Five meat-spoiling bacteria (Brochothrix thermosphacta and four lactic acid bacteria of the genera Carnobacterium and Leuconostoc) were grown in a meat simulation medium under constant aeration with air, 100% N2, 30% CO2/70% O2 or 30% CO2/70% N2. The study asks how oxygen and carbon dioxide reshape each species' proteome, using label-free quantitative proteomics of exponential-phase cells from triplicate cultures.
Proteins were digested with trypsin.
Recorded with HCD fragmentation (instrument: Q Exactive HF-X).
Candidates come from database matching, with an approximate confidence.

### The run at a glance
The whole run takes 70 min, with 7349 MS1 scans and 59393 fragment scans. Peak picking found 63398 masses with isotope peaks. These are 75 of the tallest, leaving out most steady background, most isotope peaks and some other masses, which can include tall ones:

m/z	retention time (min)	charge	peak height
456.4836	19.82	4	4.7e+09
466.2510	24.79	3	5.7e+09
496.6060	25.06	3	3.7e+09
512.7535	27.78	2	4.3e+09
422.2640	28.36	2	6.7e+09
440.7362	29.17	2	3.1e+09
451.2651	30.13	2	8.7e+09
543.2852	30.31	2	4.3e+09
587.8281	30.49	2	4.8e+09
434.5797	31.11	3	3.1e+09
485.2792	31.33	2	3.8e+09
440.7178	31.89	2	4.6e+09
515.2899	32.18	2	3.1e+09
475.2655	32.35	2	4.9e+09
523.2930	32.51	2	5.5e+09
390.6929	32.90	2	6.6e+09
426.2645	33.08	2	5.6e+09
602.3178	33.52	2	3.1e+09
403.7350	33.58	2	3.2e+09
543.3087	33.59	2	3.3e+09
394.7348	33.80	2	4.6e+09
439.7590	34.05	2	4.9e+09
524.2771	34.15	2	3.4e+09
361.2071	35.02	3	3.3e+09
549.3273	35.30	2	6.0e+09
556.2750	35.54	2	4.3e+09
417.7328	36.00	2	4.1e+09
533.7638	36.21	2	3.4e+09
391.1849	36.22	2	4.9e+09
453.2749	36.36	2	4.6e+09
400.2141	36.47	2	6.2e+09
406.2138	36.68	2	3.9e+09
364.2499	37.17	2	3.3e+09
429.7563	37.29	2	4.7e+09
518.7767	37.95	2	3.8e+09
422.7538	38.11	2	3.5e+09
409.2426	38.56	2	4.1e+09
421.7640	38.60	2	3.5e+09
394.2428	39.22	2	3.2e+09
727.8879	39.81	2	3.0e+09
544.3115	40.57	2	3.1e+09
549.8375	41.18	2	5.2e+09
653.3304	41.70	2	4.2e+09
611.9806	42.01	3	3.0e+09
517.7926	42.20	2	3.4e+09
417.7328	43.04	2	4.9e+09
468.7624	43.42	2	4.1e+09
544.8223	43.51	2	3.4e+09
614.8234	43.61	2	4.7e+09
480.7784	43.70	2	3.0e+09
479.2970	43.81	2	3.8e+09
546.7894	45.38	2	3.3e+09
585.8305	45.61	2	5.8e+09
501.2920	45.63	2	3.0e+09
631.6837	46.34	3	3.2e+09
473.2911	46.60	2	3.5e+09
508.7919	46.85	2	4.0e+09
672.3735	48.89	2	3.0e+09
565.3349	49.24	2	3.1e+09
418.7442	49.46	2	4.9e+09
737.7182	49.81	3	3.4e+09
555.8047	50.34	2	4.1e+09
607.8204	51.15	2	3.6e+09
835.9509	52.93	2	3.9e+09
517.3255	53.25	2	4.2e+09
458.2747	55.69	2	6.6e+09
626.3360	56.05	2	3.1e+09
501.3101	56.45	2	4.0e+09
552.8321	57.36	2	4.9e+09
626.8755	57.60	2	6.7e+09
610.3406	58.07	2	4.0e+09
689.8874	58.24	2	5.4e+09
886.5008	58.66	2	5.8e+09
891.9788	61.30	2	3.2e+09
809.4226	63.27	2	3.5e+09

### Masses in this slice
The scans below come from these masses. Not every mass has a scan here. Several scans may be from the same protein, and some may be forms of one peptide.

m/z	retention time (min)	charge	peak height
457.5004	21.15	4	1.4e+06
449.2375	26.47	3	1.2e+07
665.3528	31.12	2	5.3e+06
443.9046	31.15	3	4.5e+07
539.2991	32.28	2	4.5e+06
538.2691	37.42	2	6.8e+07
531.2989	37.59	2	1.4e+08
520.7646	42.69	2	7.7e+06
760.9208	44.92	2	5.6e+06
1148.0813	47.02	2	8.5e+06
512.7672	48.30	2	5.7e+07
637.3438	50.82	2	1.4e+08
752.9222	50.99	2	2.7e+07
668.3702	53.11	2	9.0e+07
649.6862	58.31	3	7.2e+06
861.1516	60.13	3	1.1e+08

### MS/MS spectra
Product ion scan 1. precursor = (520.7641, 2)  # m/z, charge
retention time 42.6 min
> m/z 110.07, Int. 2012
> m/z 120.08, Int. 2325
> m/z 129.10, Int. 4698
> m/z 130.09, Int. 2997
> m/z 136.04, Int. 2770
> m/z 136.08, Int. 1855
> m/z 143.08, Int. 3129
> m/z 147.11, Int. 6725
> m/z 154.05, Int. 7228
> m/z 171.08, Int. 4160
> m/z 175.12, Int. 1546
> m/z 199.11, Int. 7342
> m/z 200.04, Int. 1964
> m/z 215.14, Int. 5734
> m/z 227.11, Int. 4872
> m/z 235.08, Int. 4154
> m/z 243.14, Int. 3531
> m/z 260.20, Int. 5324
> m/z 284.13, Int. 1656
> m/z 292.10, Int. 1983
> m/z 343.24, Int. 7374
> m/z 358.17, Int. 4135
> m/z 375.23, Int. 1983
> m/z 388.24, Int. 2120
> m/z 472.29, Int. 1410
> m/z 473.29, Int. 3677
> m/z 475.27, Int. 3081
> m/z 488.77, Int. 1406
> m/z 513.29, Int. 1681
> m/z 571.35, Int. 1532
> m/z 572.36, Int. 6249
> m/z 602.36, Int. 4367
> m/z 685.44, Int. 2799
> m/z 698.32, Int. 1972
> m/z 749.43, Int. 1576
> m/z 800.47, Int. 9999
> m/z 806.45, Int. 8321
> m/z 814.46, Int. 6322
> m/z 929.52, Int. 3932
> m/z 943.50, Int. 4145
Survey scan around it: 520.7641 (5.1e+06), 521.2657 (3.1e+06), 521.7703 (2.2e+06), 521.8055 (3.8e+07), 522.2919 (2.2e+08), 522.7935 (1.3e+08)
Hits:
#1 SM[+15.9949]GFGAVDLK: secure, 99%
From: ATP-dependent Clp protease ATP-binding subunit (C122C_0264, A0A9Q3SW81)
Fragment assignments:
m/z 120.08: imm(F)
m/z 129.10: y1-H2O
m/z 130.09: y1-NH3
m/z 147.11: y1
m/z 171.08: b2-CH4SO
m/z 235.08: b2
m/z 260.20: y2
m/z 292.10: b3
m/z 375.23: y3
m/z 488.77: p-CH4SO 2+
m/z 602.36: y6
m/z 749.43: y7
m/z 806.45: y8

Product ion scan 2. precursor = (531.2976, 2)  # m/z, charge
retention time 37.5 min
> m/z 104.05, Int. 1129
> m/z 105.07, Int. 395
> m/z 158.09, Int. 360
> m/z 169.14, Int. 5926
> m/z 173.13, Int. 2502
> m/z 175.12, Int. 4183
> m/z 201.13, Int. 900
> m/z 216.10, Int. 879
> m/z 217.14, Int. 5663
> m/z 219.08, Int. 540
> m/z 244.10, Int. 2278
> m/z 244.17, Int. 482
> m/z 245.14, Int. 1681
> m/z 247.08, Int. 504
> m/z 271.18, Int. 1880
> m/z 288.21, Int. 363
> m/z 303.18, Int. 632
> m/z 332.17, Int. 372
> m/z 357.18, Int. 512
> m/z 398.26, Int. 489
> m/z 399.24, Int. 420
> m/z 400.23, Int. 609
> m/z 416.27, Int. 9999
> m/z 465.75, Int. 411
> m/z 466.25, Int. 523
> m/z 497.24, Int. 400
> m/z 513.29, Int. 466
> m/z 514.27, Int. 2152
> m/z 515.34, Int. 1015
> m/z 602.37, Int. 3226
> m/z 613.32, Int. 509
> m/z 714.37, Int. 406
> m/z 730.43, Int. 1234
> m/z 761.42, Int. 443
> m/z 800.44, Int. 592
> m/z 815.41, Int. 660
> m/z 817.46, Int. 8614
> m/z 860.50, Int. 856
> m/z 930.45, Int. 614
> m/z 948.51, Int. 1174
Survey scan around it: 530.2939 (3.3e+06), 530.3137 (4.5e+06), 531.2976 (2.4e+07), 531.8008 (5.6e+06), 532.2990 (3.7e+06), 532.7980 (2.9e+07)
Hits:
#1 LMSQSVLQR: secure, 99%
From: ATP-dependent Clp protease ATP-binding subunit (C122C_0264, A0A9Q3SW81)
Fragment assignments:
m/z 104.05: imm(M)
m/z 158.09: y1-NH3
m/z 175.12: y1
m/z 216.10: internal-SQ
m/z 217.14: a2
m/z 219.08: internal-MS
m/z 245.14: b2
m/z 303.18: y2
m/z 332.17: b3
m/z 398.26: y3-H2O
m/z 399.24: y3-NH3
m/z 400.23: y7-H2O 2+
m/z 416.27: y3
m/z 465.75: y8-H2O 2+
m/z 515.34: y4
m/z 602.37: y5
m/z 730.43: y6
m/z 800.44: y7-NH3
m/z 817.46: y7
m/z 948.51: y8
Probably mixed in: MDTTFYQR, charge 2, m/z 531.25; its peaks: b2 247.08, y3 466.25, y4 613.32, y5 714.37, y6 815.41, y7 930.45

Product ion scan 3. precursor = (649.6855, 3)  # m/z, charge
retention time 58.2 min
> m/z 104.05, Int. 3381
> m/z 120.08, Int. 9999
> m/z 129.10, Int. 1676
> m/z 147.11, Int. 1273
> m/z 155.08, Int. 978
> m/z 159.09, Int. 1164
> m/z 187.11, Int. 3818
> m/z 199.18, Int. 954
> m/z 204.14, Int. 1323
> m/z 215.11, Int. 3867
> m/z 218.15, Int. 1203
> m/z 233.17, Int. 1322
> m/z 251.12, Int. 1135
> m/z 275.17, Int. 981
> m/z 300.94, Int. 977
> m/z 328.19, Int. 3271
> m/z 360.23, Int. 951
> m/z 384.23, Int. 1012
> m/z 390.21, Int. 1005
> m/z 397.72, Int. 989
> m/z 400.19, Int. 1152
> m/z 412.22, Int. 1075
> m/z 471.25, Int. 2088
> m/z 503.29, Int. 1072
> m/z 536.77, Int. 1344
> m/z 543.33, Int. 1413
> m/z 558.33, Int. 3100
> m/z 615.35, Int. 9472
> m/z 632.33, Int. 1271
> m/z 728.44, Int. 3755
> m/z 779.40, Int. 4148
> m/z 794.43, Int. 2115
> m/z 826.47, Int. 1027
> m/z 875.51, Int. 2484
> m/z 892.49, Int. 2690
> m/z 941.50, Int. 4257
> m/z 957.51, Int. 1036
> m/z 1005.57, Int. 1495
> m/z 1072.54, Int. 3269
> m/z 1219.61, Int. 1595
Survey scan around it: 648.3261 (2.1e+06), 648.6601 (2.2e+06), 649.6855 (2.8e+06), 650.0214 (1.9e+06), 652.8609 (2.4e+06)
Hits:
#1 DPSRPIGAFMFLGPTGVGK: secure, 99%
From: ATP-dependent Clp protease ATP-binding subunit (C122C_0264, A0A9Q3SW81)
Fragment assignments:
m/z 104.05: imm(M)
m/z 120.08: imm(F)
m/z 129.10: y1-H2O
m/z 147.11: y1
m/z 155.08: internal-GP
m/z 187.11: y2-NH3
m/z 204.14: y2
m/z 360.23: y4
m/z 397.72: b8 2+
m/z 412.22: internal-PTGVG
m/z 471.25: b9 2+
m/z 536.77: b10 2+
m/z 558.33: y6
m/z 615.35: y7
m/z 632.33: y13-H2O 2+
m/z 728.44: y8
m/z 794.43: b8
m/z 875.51: y9
m/z 941.50: b9
m/z 1072.54: b10
m/z 1219.61: b11

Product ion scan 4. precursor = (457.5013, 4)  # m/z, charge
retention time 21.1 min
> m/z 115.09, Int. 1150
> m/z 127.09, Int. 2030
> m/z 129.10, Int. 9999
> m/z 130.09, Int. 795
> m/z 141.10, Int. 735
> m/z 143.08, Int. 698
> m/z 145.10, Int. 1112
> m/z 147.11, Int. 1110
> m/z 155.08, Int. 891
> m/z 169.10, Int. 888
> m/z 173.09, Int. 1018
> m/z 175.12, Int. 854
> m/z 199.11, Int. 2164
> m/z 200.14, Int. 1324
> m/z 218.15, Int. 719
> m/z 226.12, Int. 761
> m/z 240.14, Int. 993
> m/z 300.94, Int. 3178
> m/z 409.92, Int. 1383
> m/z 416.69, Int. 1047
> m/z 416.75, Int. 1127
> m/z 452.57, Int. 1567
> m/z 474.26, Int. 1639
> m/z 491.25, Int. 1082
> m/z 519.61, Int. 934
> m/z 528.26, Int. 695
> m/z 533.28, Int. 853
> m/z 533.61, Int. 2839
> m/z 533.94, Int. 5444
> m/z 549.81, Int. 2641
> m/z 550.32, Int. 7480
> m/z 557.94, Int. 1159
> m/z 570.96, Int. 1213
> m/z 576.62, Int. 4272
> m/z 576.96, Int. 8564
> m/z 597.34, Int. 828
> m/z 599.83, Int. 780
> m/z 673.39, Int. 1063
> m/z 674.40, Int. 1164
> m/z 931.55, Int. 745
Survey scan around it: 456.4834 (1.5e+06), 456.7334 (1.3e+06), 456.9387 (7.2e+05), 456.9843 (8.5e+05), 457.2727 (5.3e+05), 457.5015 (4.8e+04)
Hits: unidentified

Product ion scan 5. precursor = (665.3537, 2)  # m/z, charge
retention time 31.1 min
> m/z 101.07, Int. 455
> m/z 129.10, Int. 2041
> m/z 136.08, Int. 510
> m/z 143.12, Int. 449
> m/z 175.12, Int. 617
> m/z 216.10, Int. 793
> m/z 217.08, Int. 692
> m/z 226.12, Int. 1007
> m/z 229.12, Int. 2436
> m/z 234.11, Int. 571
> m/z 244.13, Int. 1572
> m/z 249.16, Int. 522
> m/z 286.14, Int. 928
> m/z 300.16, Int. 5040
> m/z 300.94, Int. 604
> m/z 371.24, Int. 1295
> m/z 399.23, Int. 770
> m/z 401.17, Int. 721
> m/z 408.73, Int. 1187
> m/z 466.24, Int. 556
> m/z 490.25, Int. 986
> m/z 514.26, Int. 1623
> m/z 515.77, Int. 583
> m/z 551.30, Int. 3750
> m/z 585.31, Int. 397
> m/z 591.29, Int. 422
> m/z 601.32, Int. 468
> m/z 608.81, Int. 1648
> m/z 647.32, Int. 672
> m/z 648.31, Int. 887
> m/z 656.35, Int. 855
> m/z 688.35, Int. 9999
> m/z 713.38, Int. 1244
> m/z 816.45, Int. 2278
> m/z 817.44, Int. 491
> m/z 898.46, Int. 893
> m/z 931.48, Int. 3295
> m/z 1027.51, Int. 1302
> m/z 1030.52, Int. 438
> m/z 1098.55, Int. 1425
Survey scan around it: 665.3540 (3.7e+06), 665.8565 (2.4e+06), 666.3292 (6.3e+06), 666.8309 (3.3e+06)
Hits:
#1 IDAVDKPTPMSR: secure, 99%
From: ATP-dependent Clp protease ATP-binding subunit (C122C_0264, A0A9Q3SW81)
Fragment assignments:
m/z 175.12: y1
m/z 229.12: b2
m/z 244.13: internal-DK
m/z 286.14: internal-DAV
m/z 300.16: b3
m/z 371.24: a4
m/z 399.23: b4
m/z 401.17: internal-DAVD
m/z 408.73: y7 2+
m/z 466.24: y8 2+
m/z 490.25: y4
m/z 514.26: b5
m/z 515.77: y9 2+
m/z 551.30: y10 2+
m/z 608.81: y11 2+
m/z 656.35: p-H2O 2+
m/z 688.35: y6
m/z 816.45: y7
m/z 931.48: y8
Probably mixed in: WREIQGQEAQS, charge 2, m/z 666.33; its peaks: y2 234.11, b5 713.38, b7 898.46, b8 1027.51, b9 1098.55

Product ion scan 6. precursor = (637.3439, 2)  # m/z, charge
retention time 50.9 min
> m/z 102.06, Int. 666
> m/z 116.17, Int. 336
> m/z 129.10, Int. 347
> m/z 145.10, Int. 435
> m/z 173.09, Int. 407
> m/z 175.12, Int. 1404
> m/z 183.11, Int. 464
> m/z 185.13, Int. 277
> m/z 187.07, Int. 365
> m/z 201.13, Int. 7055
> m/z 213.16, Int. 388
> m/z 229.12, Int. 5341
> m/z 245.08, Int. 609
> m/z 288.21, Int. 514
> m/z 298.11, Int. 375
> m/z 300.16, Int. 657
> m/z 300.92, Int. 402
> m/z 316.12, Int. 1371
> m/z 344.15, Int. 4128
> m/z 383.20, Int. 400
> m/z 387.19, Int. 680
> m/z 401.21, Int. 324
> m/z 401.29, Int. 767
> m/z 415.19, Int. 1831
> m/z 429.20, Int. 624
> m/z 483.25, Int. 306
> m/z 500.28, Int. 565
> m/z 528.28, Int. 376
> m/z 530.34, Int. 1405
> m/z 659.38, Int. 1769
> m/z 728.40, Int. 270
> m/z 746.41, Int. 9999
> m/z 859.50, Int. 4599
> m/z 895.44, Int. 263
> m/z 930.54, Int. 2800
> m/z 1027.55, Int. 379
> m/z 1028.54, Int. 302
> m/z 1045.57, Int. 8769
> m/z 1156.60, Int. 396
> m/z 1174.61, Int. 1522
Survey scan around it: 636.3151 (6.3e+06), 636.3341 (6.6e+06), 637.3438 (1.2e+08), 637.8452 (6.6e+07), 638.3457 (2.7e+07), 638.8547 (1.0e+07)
Hits:
#1 VEDALSEELLR: secure, 99%
From: ATP-dependent Clp protease ATP-binding subunit (C122C_0264, A0A9Q3SW81)
Fragment assignments:
m/z 102.06: imm(E)
m/z 175.12: y1
m/z 185.13: internal-AL
m/z 187.07: internal-DA
m/z 201.13: a2
m/z 229.12: b2
m/z 245.08: internal-ED
m/z 288.21: y2
m/z 298.11: internal-EDA-H2O
m/z 300.16: internal-DAL
m/z 316.12: internal-EDA
m/z 344.15: b3
m/z 387.19: a4
m/z 401.21: internal-ALSE
m/z 401.29: y3
m/z 415.19: b4
m/z 429.20: internal-EDAL
m/z 500.28: a5
m/z 528.28: b5
m/z 530.34: y4
m/z 659.38: y5
m/z 728.40: y6-H2O
m/z 746.41: y6
m/z 859.50: y7
m/z 930.54: y8
m/z 1027.55: y9-H2O
m/z 1028.54: y9-NH3
m/z 1045.57: y9
m/z 1156.60: y10-H2O
m/z 1174.61: y10

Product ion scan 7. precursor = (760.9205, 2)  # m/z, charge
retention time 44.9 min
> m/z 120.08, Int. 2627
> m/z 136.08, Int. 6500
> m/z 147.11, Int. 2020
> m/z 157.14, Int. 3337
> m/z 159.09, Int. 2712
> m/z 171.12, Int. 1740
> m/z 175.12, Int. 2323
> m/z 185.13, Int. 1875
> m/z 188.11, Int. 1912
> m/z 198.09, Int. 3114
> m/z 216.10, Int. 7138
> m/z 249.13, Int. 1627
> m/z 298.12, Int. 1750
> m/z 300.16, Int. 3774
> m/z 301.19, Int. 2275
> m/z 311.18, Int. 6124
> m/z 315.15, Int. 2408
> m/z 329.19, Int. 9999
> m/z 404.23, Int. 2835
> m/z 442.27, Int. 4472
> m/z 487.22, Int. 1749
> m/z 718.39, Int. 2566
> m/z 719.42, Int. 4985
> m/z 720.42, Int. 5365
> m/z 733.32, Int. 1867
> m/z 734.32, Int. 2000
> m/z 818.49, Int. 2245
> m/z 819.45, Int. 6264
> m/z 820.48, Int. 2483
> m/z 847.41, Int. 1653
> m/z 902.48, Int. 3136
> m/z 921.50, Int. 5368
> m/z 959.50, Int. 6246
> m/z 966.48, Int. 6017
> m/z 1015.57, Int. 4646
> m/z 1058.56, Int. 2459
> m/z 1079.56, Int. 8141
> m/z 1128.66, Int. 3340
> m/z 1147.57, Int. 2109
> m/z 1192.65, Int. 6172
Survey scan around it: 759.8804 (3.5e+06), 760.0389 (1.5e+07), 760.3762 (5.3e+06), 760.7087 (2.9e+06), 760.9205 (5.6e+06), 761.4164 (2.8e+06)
Hits:
#1 NTIIIM[+15.9949]TSNLGATR: secure, 99%
From: ATP-dependent Clp protease ATP-binding subunit (C122C_0264, A0A9Q3SW81)
Fragment assignments:
m/z 171.12: internal-LG
m/z 175.12: y1
m/z 188.11: a2
m/z 198.09: b2-H2O
m/z 216.10: b2
m/z 301.19: a3
m/z 311.18: b3-H2O
m/z 329.19: b3
m/z 404.23: y4
m/z 442.27: b4
m/z 718.39: y7
m/z 902.48: y9-CH4SO
m/z 966.48: y9
m/z 1015.57: y10-CH4SO
m/z 1079.56: y10
m/z 1128.66: y11-CH4SO
m/z 1192.65: y11

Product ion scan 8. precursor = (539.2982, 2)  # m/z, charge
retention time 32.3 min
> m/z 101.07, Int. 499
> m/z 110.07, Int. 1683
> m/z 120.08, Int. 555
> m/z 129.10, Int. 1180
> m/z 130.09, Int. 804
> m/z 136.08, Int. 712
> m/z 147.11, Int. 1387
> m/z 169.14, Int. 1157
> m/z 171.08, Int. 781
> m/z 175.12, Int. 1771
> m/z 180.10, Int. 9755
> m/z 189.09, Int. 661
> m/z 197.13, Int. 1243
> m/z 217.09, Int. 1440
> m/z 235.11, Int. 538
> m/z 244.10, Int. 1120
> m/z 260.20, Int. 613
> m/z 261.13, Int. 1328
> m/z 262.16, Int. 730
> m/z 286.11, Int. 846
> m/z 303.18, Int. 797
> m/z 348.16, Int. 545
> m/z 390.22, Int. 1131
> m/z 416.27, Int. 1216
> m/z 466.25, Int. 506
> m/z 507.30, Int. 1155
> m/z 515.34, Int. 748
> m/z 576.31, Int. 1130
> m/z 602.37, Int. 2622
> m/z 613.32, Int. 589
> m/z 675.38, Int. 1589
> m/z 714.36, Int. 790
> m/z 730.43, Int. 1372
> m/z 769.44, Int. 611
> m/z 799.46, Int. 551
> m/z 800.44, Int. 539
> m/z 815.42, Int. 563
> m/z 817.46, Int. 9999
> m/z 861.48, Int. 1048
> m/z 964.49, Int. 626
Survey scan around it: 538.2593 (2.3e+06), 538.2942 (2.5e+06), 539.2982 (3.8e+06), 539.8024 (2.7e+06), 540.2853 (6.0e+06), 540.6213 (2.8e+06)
Relative to scan 2, this peptide measures about 16.00 Da heavier. Shared peaks include that scan's y1, y2, y3, y4, y5, y6 and y7. Shifted by that mass: that scan's b2 to 261.13, b3 to 348.16, y8 to 964.49.
Hits:
#1 LM[+15.9949]SQSVLQR: secure, 99%
From: ATP-dependent Clp protease ATP-binding subunit (C122C_0264, A0A9Q3SW81)
Fragment assignments:
m/z 101.07: imm(Q)
m/z 175.12: y1
m/z 197.13: b2-CH4SO
m/z 261.13: b2
m/z 303.18: y2
m/z 348.16: b3
m/z 416.27: y3
m/z 515.34: y4
m/z 602.37: y5
m/z 730.43: y6
m/z 799.46: y7-H2O
m/z 800.44: y7-NH3
m/z 817.46: y7
m/z 964.49: y8

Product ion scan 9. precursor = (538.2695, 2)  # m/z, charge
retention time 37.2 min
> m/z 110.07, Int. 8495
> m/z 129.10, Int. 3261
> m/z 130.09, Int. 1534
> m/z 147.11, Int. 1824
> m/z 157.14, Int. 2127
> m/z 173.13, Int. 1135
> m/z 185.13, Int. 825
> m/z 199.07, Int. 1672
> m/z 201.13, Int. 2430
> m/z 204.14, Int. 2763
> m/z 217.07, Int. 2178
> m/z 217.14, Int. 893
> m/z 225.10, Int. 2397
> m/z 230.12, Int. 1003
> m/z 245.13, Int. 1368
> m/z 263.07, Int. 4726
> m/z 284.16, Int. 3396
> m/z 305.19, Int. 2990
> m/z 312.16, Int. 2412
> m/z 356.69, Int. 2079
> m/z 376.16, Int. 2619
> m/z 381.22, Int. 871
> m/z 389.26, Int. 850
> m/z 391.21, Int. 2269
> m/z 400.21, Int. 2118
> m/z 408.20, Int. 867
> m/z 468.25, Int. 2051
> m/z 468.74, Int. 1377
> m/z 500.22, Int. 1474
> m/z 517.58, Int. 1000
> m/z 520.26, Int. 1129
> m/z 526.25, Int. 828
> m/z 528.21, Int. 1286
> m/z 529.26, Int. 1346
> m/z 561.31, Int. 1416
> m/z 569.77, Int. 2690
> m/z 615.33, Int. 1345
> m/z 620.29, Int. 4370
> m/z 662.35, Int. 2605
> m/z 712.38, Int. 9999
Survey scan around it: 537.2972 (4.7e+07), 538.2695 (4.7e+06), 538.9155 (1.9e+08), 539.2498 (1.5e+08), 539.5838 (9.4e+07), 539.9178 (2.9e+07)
Hits: no peptide assigned

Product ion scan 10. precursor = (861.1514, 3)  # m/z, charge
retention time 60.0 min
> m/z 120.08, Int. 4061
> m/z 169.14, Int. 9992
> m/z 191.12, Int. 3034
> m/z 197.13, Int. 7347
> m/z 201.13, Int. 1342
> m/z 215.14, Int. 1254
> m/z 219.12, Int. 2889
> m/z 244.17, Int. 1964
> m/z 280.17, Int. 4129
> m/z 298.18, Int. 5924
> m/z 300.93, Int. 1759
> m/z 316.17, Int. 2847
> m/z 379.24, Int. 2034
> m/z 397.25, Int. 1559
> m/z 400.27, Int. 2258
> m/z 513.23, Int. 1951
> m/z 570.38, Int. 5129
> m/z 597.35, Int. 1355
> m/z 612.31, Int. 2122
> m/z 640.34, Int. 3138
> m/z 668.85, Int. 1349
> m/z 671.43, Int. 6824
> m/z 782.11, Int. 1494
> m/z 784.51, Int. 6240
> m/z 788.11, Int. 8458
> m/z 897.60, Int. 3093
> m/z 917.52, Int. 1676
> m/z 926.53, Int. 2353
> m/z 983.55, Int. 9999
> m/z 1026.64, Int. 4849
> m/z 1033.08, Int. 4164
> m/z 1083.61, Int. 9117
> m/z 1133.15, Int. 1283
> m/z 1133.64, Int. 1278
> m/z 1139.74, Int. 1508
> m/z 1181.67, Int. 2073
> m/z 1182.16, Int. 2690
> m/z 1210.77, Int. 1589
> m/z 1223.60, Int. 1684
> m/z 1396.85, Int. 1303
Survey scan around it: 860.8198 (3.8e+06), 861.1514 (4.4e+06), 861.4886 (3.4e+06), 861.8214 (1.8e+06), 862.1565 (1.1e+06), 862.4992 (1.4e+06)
Hits:
#1 FAPVTVNEPTQADAIEILTGIRPK picked at isotope +1: secure, 99%
From: ATP-dependent Clp protease ATP-binding subunit (C122C_0264, A0A9Q3SW81)
Fragment assignments:
m/z 120.08: imm(F)
m/z 169.14: internal-PV-CO
m/z 191.12: a2
m/z 197.13: internal-PV
m/z 201.13: internal-VT
m/z 215.14: internal-LT
m/z 219.12: b2
m/z 244.17: y2
m/z 280.17: internal-PVT-H2O
m/z 298.18: internal-PVT
m/z 316.17: b3
m/z 397.25: internal-PVTV
m/z 400.27: y3
m/z 513.23: internal-PTQAD
m/z 570.38: y5
m/z 597.35: b6-H2O
m/z 640.34: internal-PVTVNE
m/z 671.43: y6
m/z 784.51: y7
m/z 788.11: y22 3+
m/z 897.60: y8
m/z 917.52: y17-H2O 2+
m/z 926.53: y17 2+
m/z 983.55: y18 2+
m/z 1026.64: y9
m/z 1033.08: y19 2+
m/z 1083.61: y20 2+
m/z 1133.15: y21 2+
m/z 1139.74: y10
m/z 1181.67: y22 2+
m/z 1210.77: y11

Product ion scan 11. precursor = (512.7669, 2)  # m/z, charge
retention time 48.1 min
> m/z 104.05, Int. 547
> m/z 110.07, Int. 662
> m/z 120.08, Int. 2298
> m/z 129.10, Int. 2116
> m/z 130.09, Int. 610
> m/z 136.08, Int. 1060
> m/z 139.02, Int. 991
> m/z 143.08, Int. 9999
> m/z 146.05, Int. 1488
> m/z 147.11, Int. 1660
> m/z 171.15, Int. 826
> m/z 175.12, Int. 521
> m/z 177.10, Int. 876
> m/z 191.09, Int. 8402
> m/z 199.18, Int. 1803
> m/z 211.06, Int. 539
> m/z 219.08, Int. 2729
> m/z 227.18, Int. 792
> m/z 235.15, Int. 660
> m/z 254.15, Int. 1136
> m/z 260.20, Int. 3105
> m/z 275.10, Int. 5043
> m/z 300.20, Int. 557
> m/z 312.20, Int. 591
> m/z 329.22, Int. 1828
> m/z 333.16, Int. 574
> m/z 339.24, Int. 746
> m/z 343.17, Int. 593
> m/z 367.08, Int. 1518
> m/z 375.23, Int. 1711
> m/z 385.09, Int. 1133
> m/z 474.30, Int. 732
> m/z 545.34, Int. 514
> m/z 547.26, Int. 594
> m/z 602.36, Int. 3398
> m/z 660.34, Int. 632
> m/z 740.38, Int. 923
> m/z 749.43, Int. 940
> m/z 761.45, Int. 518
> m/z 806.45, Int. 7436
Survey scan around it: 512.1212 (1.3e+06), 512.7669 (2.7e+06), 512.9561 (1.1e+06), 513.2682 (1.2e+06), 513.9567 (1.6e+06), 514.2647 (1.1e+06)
Relative to scan 1, this peptide measures about 15.99 Da lighter. Recurring here: scan 1's y1, y2, y3, y6, y7 and y8. Shifted by that mass: scan 1's b2 to 219.08.
Hits:
#1 SMGFGAVDLK: secure, 99%
From: ATP-dependent Clp protease ATP-binding subunit (C122C_0264, A0A9Q3SW81)
Fragment assignments:
m/z 104.05: imm(M)
m/z 120.08: imm(F)
m/z 129.10: y1-H2O
m/z 130.09: y1-NH3
m/z 147.11: y1
m/z 191.09: a2
m/z 219.08: b2
m/z 260.20: y2
m/z 333.16: internal-GFGA
m/z 343.17: internal-GAVD
m/z 375.23: y3
m/z 474.30: y4
m/z 545.34: y5
m/z 602.36: y6
m/z 749.43: y7
m/z 806.45: y8

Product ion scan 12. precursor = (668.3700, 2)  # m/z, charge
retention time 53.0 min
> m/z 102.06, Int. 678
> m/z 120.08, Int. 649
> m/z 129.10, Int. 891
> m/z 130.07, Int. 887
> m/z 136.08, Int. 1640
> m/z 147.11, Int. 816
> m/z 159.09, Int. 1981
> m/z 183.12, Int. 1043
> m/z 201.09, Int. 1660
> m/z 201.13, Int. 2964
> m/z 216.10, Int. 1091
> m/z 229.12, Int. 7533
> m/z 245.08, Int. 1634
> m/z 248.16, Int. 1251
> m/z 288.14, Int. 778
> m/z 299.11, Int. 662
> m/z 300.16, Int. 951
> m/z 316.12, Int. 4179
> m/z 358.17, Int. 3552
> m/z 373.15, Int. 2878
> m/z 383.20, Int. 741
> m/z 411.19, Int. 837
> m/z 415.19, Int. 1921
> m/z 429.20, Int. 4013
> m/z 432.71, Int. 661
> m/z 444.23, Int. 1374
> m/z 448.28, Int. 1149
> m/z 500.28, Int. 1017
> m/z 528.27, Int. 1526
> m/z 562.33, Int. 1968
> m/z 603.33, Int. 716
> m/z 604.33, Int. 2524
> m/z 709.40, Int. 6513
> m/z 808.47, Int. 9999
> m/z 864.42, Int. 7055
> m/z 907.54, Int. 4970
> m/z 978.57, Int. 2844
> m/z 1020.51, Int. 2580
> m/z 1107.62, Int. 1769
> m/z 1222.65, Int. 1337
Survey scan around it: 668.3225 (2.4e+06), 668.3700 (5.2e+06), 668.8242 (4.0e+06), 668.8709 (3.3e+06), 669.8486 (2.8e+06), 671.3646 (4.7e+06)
Hits:
#1 LDEAVVFNSLTK: secure, 99%
From: ATP-dependent Clp protease ATP-binding subunit (C122C_0264, A0A9Q3SW81)
Fragment assignments:
m/z 102.06: imm(E)
m/z 120.08: imm(F)
m/z 129.10: y1-H2O
m/z 147.11: y1
m/z 201.09: internal-EA
m/z 201.13: a2
m/z 229.12: b2
m/z 245.08: internal-DE
m/z 248.16: y2
m/z 300.16: internal-EAV
m/z 316.12: internal-DEA
m/z 358.17: b3
m/z 411.19: b4-H2O
m/z 415.19: internal-DEAV
m/z 429.20: b4
m/z 448.28: y4
m/z 500.28: a5
m/z 528.27: b5
m/z 562.33: y5
m/z 709.40: y6
m/z 808.47: y7
m/z 907.54: y8
m/z 978.57: y9
m/z 1107.62: y10
m/z 1222.65: y11

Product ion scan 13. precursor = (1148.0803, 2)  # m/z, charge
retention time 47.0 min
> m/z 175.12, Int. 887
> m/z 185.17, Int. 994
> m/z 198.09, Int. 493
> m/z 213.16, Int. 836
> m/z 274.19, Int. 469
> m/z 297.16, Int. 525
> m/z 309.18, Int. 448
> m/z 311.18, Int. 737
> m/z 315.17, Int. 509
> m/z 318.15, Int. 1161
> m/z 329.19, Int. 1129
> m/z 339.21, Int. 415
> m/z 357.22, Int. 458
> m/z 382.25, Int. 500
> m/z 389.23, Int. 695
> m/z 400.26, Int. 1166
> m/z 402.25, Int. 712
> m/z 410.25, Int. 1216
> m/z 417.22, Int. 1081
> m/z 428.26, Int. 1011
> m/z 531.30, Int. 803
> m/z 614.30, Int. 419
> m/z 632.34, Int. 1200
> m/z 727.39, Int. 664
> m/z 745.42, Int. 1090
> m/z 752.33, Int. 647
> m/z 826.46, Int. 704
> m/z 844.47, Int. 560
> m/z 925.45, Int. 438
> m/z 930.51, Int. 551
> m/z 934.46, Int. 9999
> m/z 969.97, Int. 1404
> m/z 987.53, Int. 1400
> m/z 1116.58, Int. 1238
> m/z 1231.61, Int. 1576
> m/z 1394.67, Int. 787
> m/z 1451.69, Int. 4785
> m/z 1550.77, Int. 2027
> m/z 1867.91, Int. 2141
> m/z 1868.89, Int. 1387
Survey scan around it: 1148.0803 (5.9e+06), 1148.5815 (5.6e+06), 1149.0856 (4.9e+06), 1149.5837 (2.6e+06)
Hits:
#1 LVGSAPGYVGYDEGGQLTEQVR: secure, 99%
From: ATP-dependent Clp protease ATP-binding subunit (C122C_0264, A0A9Q3SW81)
Fragment assignments:
m/z 175.12: y1
m/z 185.17: a2
m/z 213.16: b2
m/z 274.19: y2
m/z 315.17: internal-VGSA
m/z 318.15: internal-PGY
m/z 339.21: b4-H2O
m/z 357.22: b4
m/z 400.26: a5
m/z 402.25: y3
m/z 410.25: b5-H2O
m/z 417.22: internal-PGYV
m/z 428.26: b5
m/z 531.30: y4
m/z 632.34: y5
m/z 727.39: b8-H2O
m/z 826.46: b9-H2O
m/z 844.47: b9
m/z 925.45: y17-H2O 2+
m/z 930.51: y8
m/z 934.46: y17 2+
m/z 969.97: y18 2+
m/z 987.53: y9
m/z 1116.58: y10
m/z 1231.61: y11
m/z 1394.67: y12
m/z 1451.69: y13
m/z 1550.77: y14
m/z 1867.91: y17

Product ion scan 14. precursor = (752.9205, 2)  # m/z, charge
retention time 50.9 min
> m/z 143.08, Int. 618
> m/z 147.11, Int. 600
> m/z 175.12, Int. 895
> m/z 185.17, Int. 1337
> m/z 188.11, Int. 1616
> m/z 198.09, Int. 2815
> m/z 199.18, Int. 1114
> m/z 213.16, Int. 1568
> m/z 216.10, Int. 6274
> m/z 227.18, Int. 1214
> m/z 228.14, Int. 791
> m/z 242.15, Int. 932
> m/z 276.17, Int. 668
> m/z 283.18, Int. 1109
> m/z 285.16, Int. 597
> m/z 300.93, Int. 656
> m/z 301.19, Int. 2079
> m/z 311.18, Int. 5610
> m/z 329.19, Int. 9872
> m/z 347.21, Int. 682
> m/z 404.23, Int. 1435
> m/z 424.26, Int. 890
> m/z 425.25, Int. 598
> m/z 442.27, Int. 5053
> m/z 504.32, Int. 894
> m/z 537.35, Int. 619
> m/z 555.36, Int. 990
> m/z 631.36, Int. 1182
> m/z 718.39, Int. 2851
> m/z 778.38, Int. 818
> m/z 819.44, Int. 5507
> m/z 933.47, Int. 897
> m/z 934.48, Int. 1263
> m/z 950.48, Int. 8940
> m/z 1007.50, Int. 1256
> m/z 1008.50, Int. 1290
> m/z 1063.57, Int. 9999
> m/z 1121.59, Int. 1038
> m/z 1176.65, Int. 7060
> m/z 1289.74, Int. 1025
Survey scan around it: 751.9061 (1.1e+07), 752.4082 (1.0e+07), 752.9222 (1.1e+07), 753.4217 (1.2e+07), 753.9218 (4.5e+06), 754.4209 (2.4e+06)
Compared with scan 7, this peptide measures about 16.00 Da lighter. Recurring here: that scan's b2, b3, b4, y1, y4 and y7. Moved by the same mass: scan 7's y9 to 950.48, y10 to 1063.57, y11 to 1176.65.
Hits:
#1 NTIIIMTSNLGATR: secure, 99%
From: ATP-dependent Clp protease ATP-binding subunit (C122C_0264, A0A9Q3SW81)
Fragment assignments:
m/z 175.12: y1
m/z 188.11: a2
m/z 198.09: b2-H2O
m/z 199.18: internal-II-CO
m/z 216.10: b2
m/z 227.18: internal-II
m/z 228.14: internal-NL
m/z 242.15: internal-LGA
m/z 276.17: y2
m/z 285.16: internal-NLG
m/z 301.19: a3
m/z 311.18: b3-H2O
m/z 329.19: b3
m/z 347.21: y3
m/z 404.23: y4
m/z 424.26: b4-H2O
m/z 425.25: b4-NH3
m/z 442.27: b4
m/z 537.35: b5-H2O
m/z 555.36: b5
m/z 631.36: y6
m/z 718.39: y7
m/z 819.44: y8
m/z 950.48: y9
m/z 1063.57: y10
m/z 1176.65: y11
m/z 1289.74: y12

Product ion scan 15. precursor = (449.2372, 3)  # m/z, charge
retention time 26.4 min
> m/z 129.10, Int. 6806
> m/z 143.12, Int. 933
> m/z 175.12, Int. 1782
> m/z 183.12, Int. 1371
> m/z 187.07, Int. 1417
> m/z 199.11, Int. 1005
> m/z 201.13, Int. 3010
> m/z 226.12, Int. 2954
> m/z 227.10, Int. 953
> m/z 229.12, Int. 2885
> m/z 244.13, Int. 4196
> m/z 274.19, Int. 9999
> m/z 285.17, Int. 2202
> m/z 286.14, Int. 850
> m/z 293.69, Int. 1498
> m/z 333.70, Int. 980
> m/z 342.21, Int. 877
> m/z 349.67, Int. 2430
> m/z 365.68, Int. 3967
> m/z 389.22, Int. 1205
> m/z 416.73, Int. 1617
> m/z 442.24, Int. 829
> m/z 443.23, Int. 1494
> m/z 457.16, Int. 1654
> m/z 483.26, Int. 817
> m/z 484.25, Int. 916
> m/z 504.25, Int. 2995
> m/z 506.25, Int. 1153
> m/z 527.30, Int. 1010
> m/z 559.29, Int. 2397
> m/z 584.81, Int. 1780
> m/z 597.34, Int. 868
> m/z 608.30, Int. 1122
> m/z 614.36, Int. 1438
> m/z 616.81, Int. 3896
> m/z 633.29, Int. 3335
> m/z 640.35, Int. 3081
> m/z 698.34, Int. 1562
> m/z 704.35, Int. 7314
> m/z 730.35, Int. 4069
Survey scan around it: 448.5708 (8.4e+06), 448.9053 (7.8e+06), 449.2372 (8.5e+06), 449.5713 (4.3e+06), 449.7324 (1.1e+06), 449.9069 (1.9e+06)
Against scan 5, the neutral mass is about 16.00 Da heavier. Shared peaks include scan 5's b2 and y1. Moved by the same mass, divided by the ion's charge: scan 5's y4 to 506.25, y6 to 704.35, y7 2+ to 416.73, y10 2+ to 559.29, y11 2+ to 616.81.
Hits:
#1 IDAVDKPTPM[+15.9949]SR: secure, 99%
From: ATP-dependent Clp protease ATP-binding subunit (C122C_0264, A0A9Q3SW81)
Fragment assignments:
m/z 175.12: y1
m/z 201.13: a2
m/z 229.12: b2
m/z 286.14: internal-DAV
m/z 416.73: y7 2+
m/z 442.24: y4-CH4SO
m/z 443.23: p-H2O 3+
m/z 506.25: y4
m/z 559.29: y10 2+
m/z 584.81: y11-CH4SO 2+
m/z 616.81: y11 2+
m/z 640.35: y6-CH4SO
m/z 704.35: y6

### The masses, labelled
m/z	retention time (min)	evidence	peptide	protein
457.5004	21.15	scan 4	unknown	-
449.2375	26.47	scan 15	IDAVDKPTPM[+15.9949]SR	ATP-dependent Clp protease ATP-binding subunit (A0A9Q3SW81)
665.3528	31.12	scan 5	IDAVDKPTPMSR	ATP-dependent Clp protease ATP-binding subunit (A0A9Q3SW81)
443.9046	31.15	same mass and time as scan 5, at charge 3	IDAVDKPTPMSR	ATP-dependent Clp protease ATP-binding subunit (A0A9Q3SW81)
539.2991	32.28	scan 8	LM[+15.9949]SQSVLQR	ATP-dependent Clp protease ATP-binding subunit (A0A9Q3SW81)
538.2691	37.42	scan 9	unknown	-
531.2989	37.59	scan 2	LMSQSVLQR	ATP-dependent Clp protease ATP-binding subunit (A0A9Q3SW81)
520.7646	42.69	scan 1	SM[+15.9949]GFGAVDLK	ATP-dependent Clp protease ATP-binding subunit (A0A9Q3SW81)
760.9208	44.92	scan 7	NTIIIM[+15.9949]TSNLGATR	ATP-dependent Clp protease ATP-binding subunit (A0A9Q3SW81)
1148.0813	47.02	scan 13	LVGSAPGYVGYDEGGQLTEQVR	ATP-dependent Clp protease ATP-binding subunit (A0A9Q3SW81)
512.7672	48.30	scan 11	SMGFGAVDLK	ATP-dependent Clp protease ATP-binding subunit (A0A9Q3SW81)
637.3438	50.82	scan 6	VEDALSEELLR	ATP-dependent Clp protease ATP-binding subunit (A0A9Q3SW81)
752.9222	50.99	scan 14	NTIIIMTSNLGATR	ATP-dependent Clp protease ATP-binding subunit (A0A9Q3SW81)
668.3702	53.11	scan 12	LDEAVVFNSLTK	ATP-dependent Clp protease ATP-binding subunit (A0A9Q3SW81)
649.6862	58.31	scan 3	DPSRPIGAFMFLGPTGVGK	ATP-dependent Clp protease ATP-binding subunit (A0A9Q3SW81)
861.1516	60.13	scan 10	FAPVTVNEPTQADAIEILTGIRPK picked at isotope +1	ATP-dependent Clp protease ATP-binding subunit (A0A9Q3SW81)

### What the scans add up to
- Scans 1, 2, 3, 5, 6, 7, 8, 10, 11, 12, 13, 14 and 15: 9 peptides of ATP-dependent Clp protease ATP-binding subunit (C122C_0264, A0A9Q3SW81). These scans cover residues 339-362, 409-420, 542-560, 595-616, 660-673, 679-688, 714-725, 734-742 and 782-792 of its 824 residues.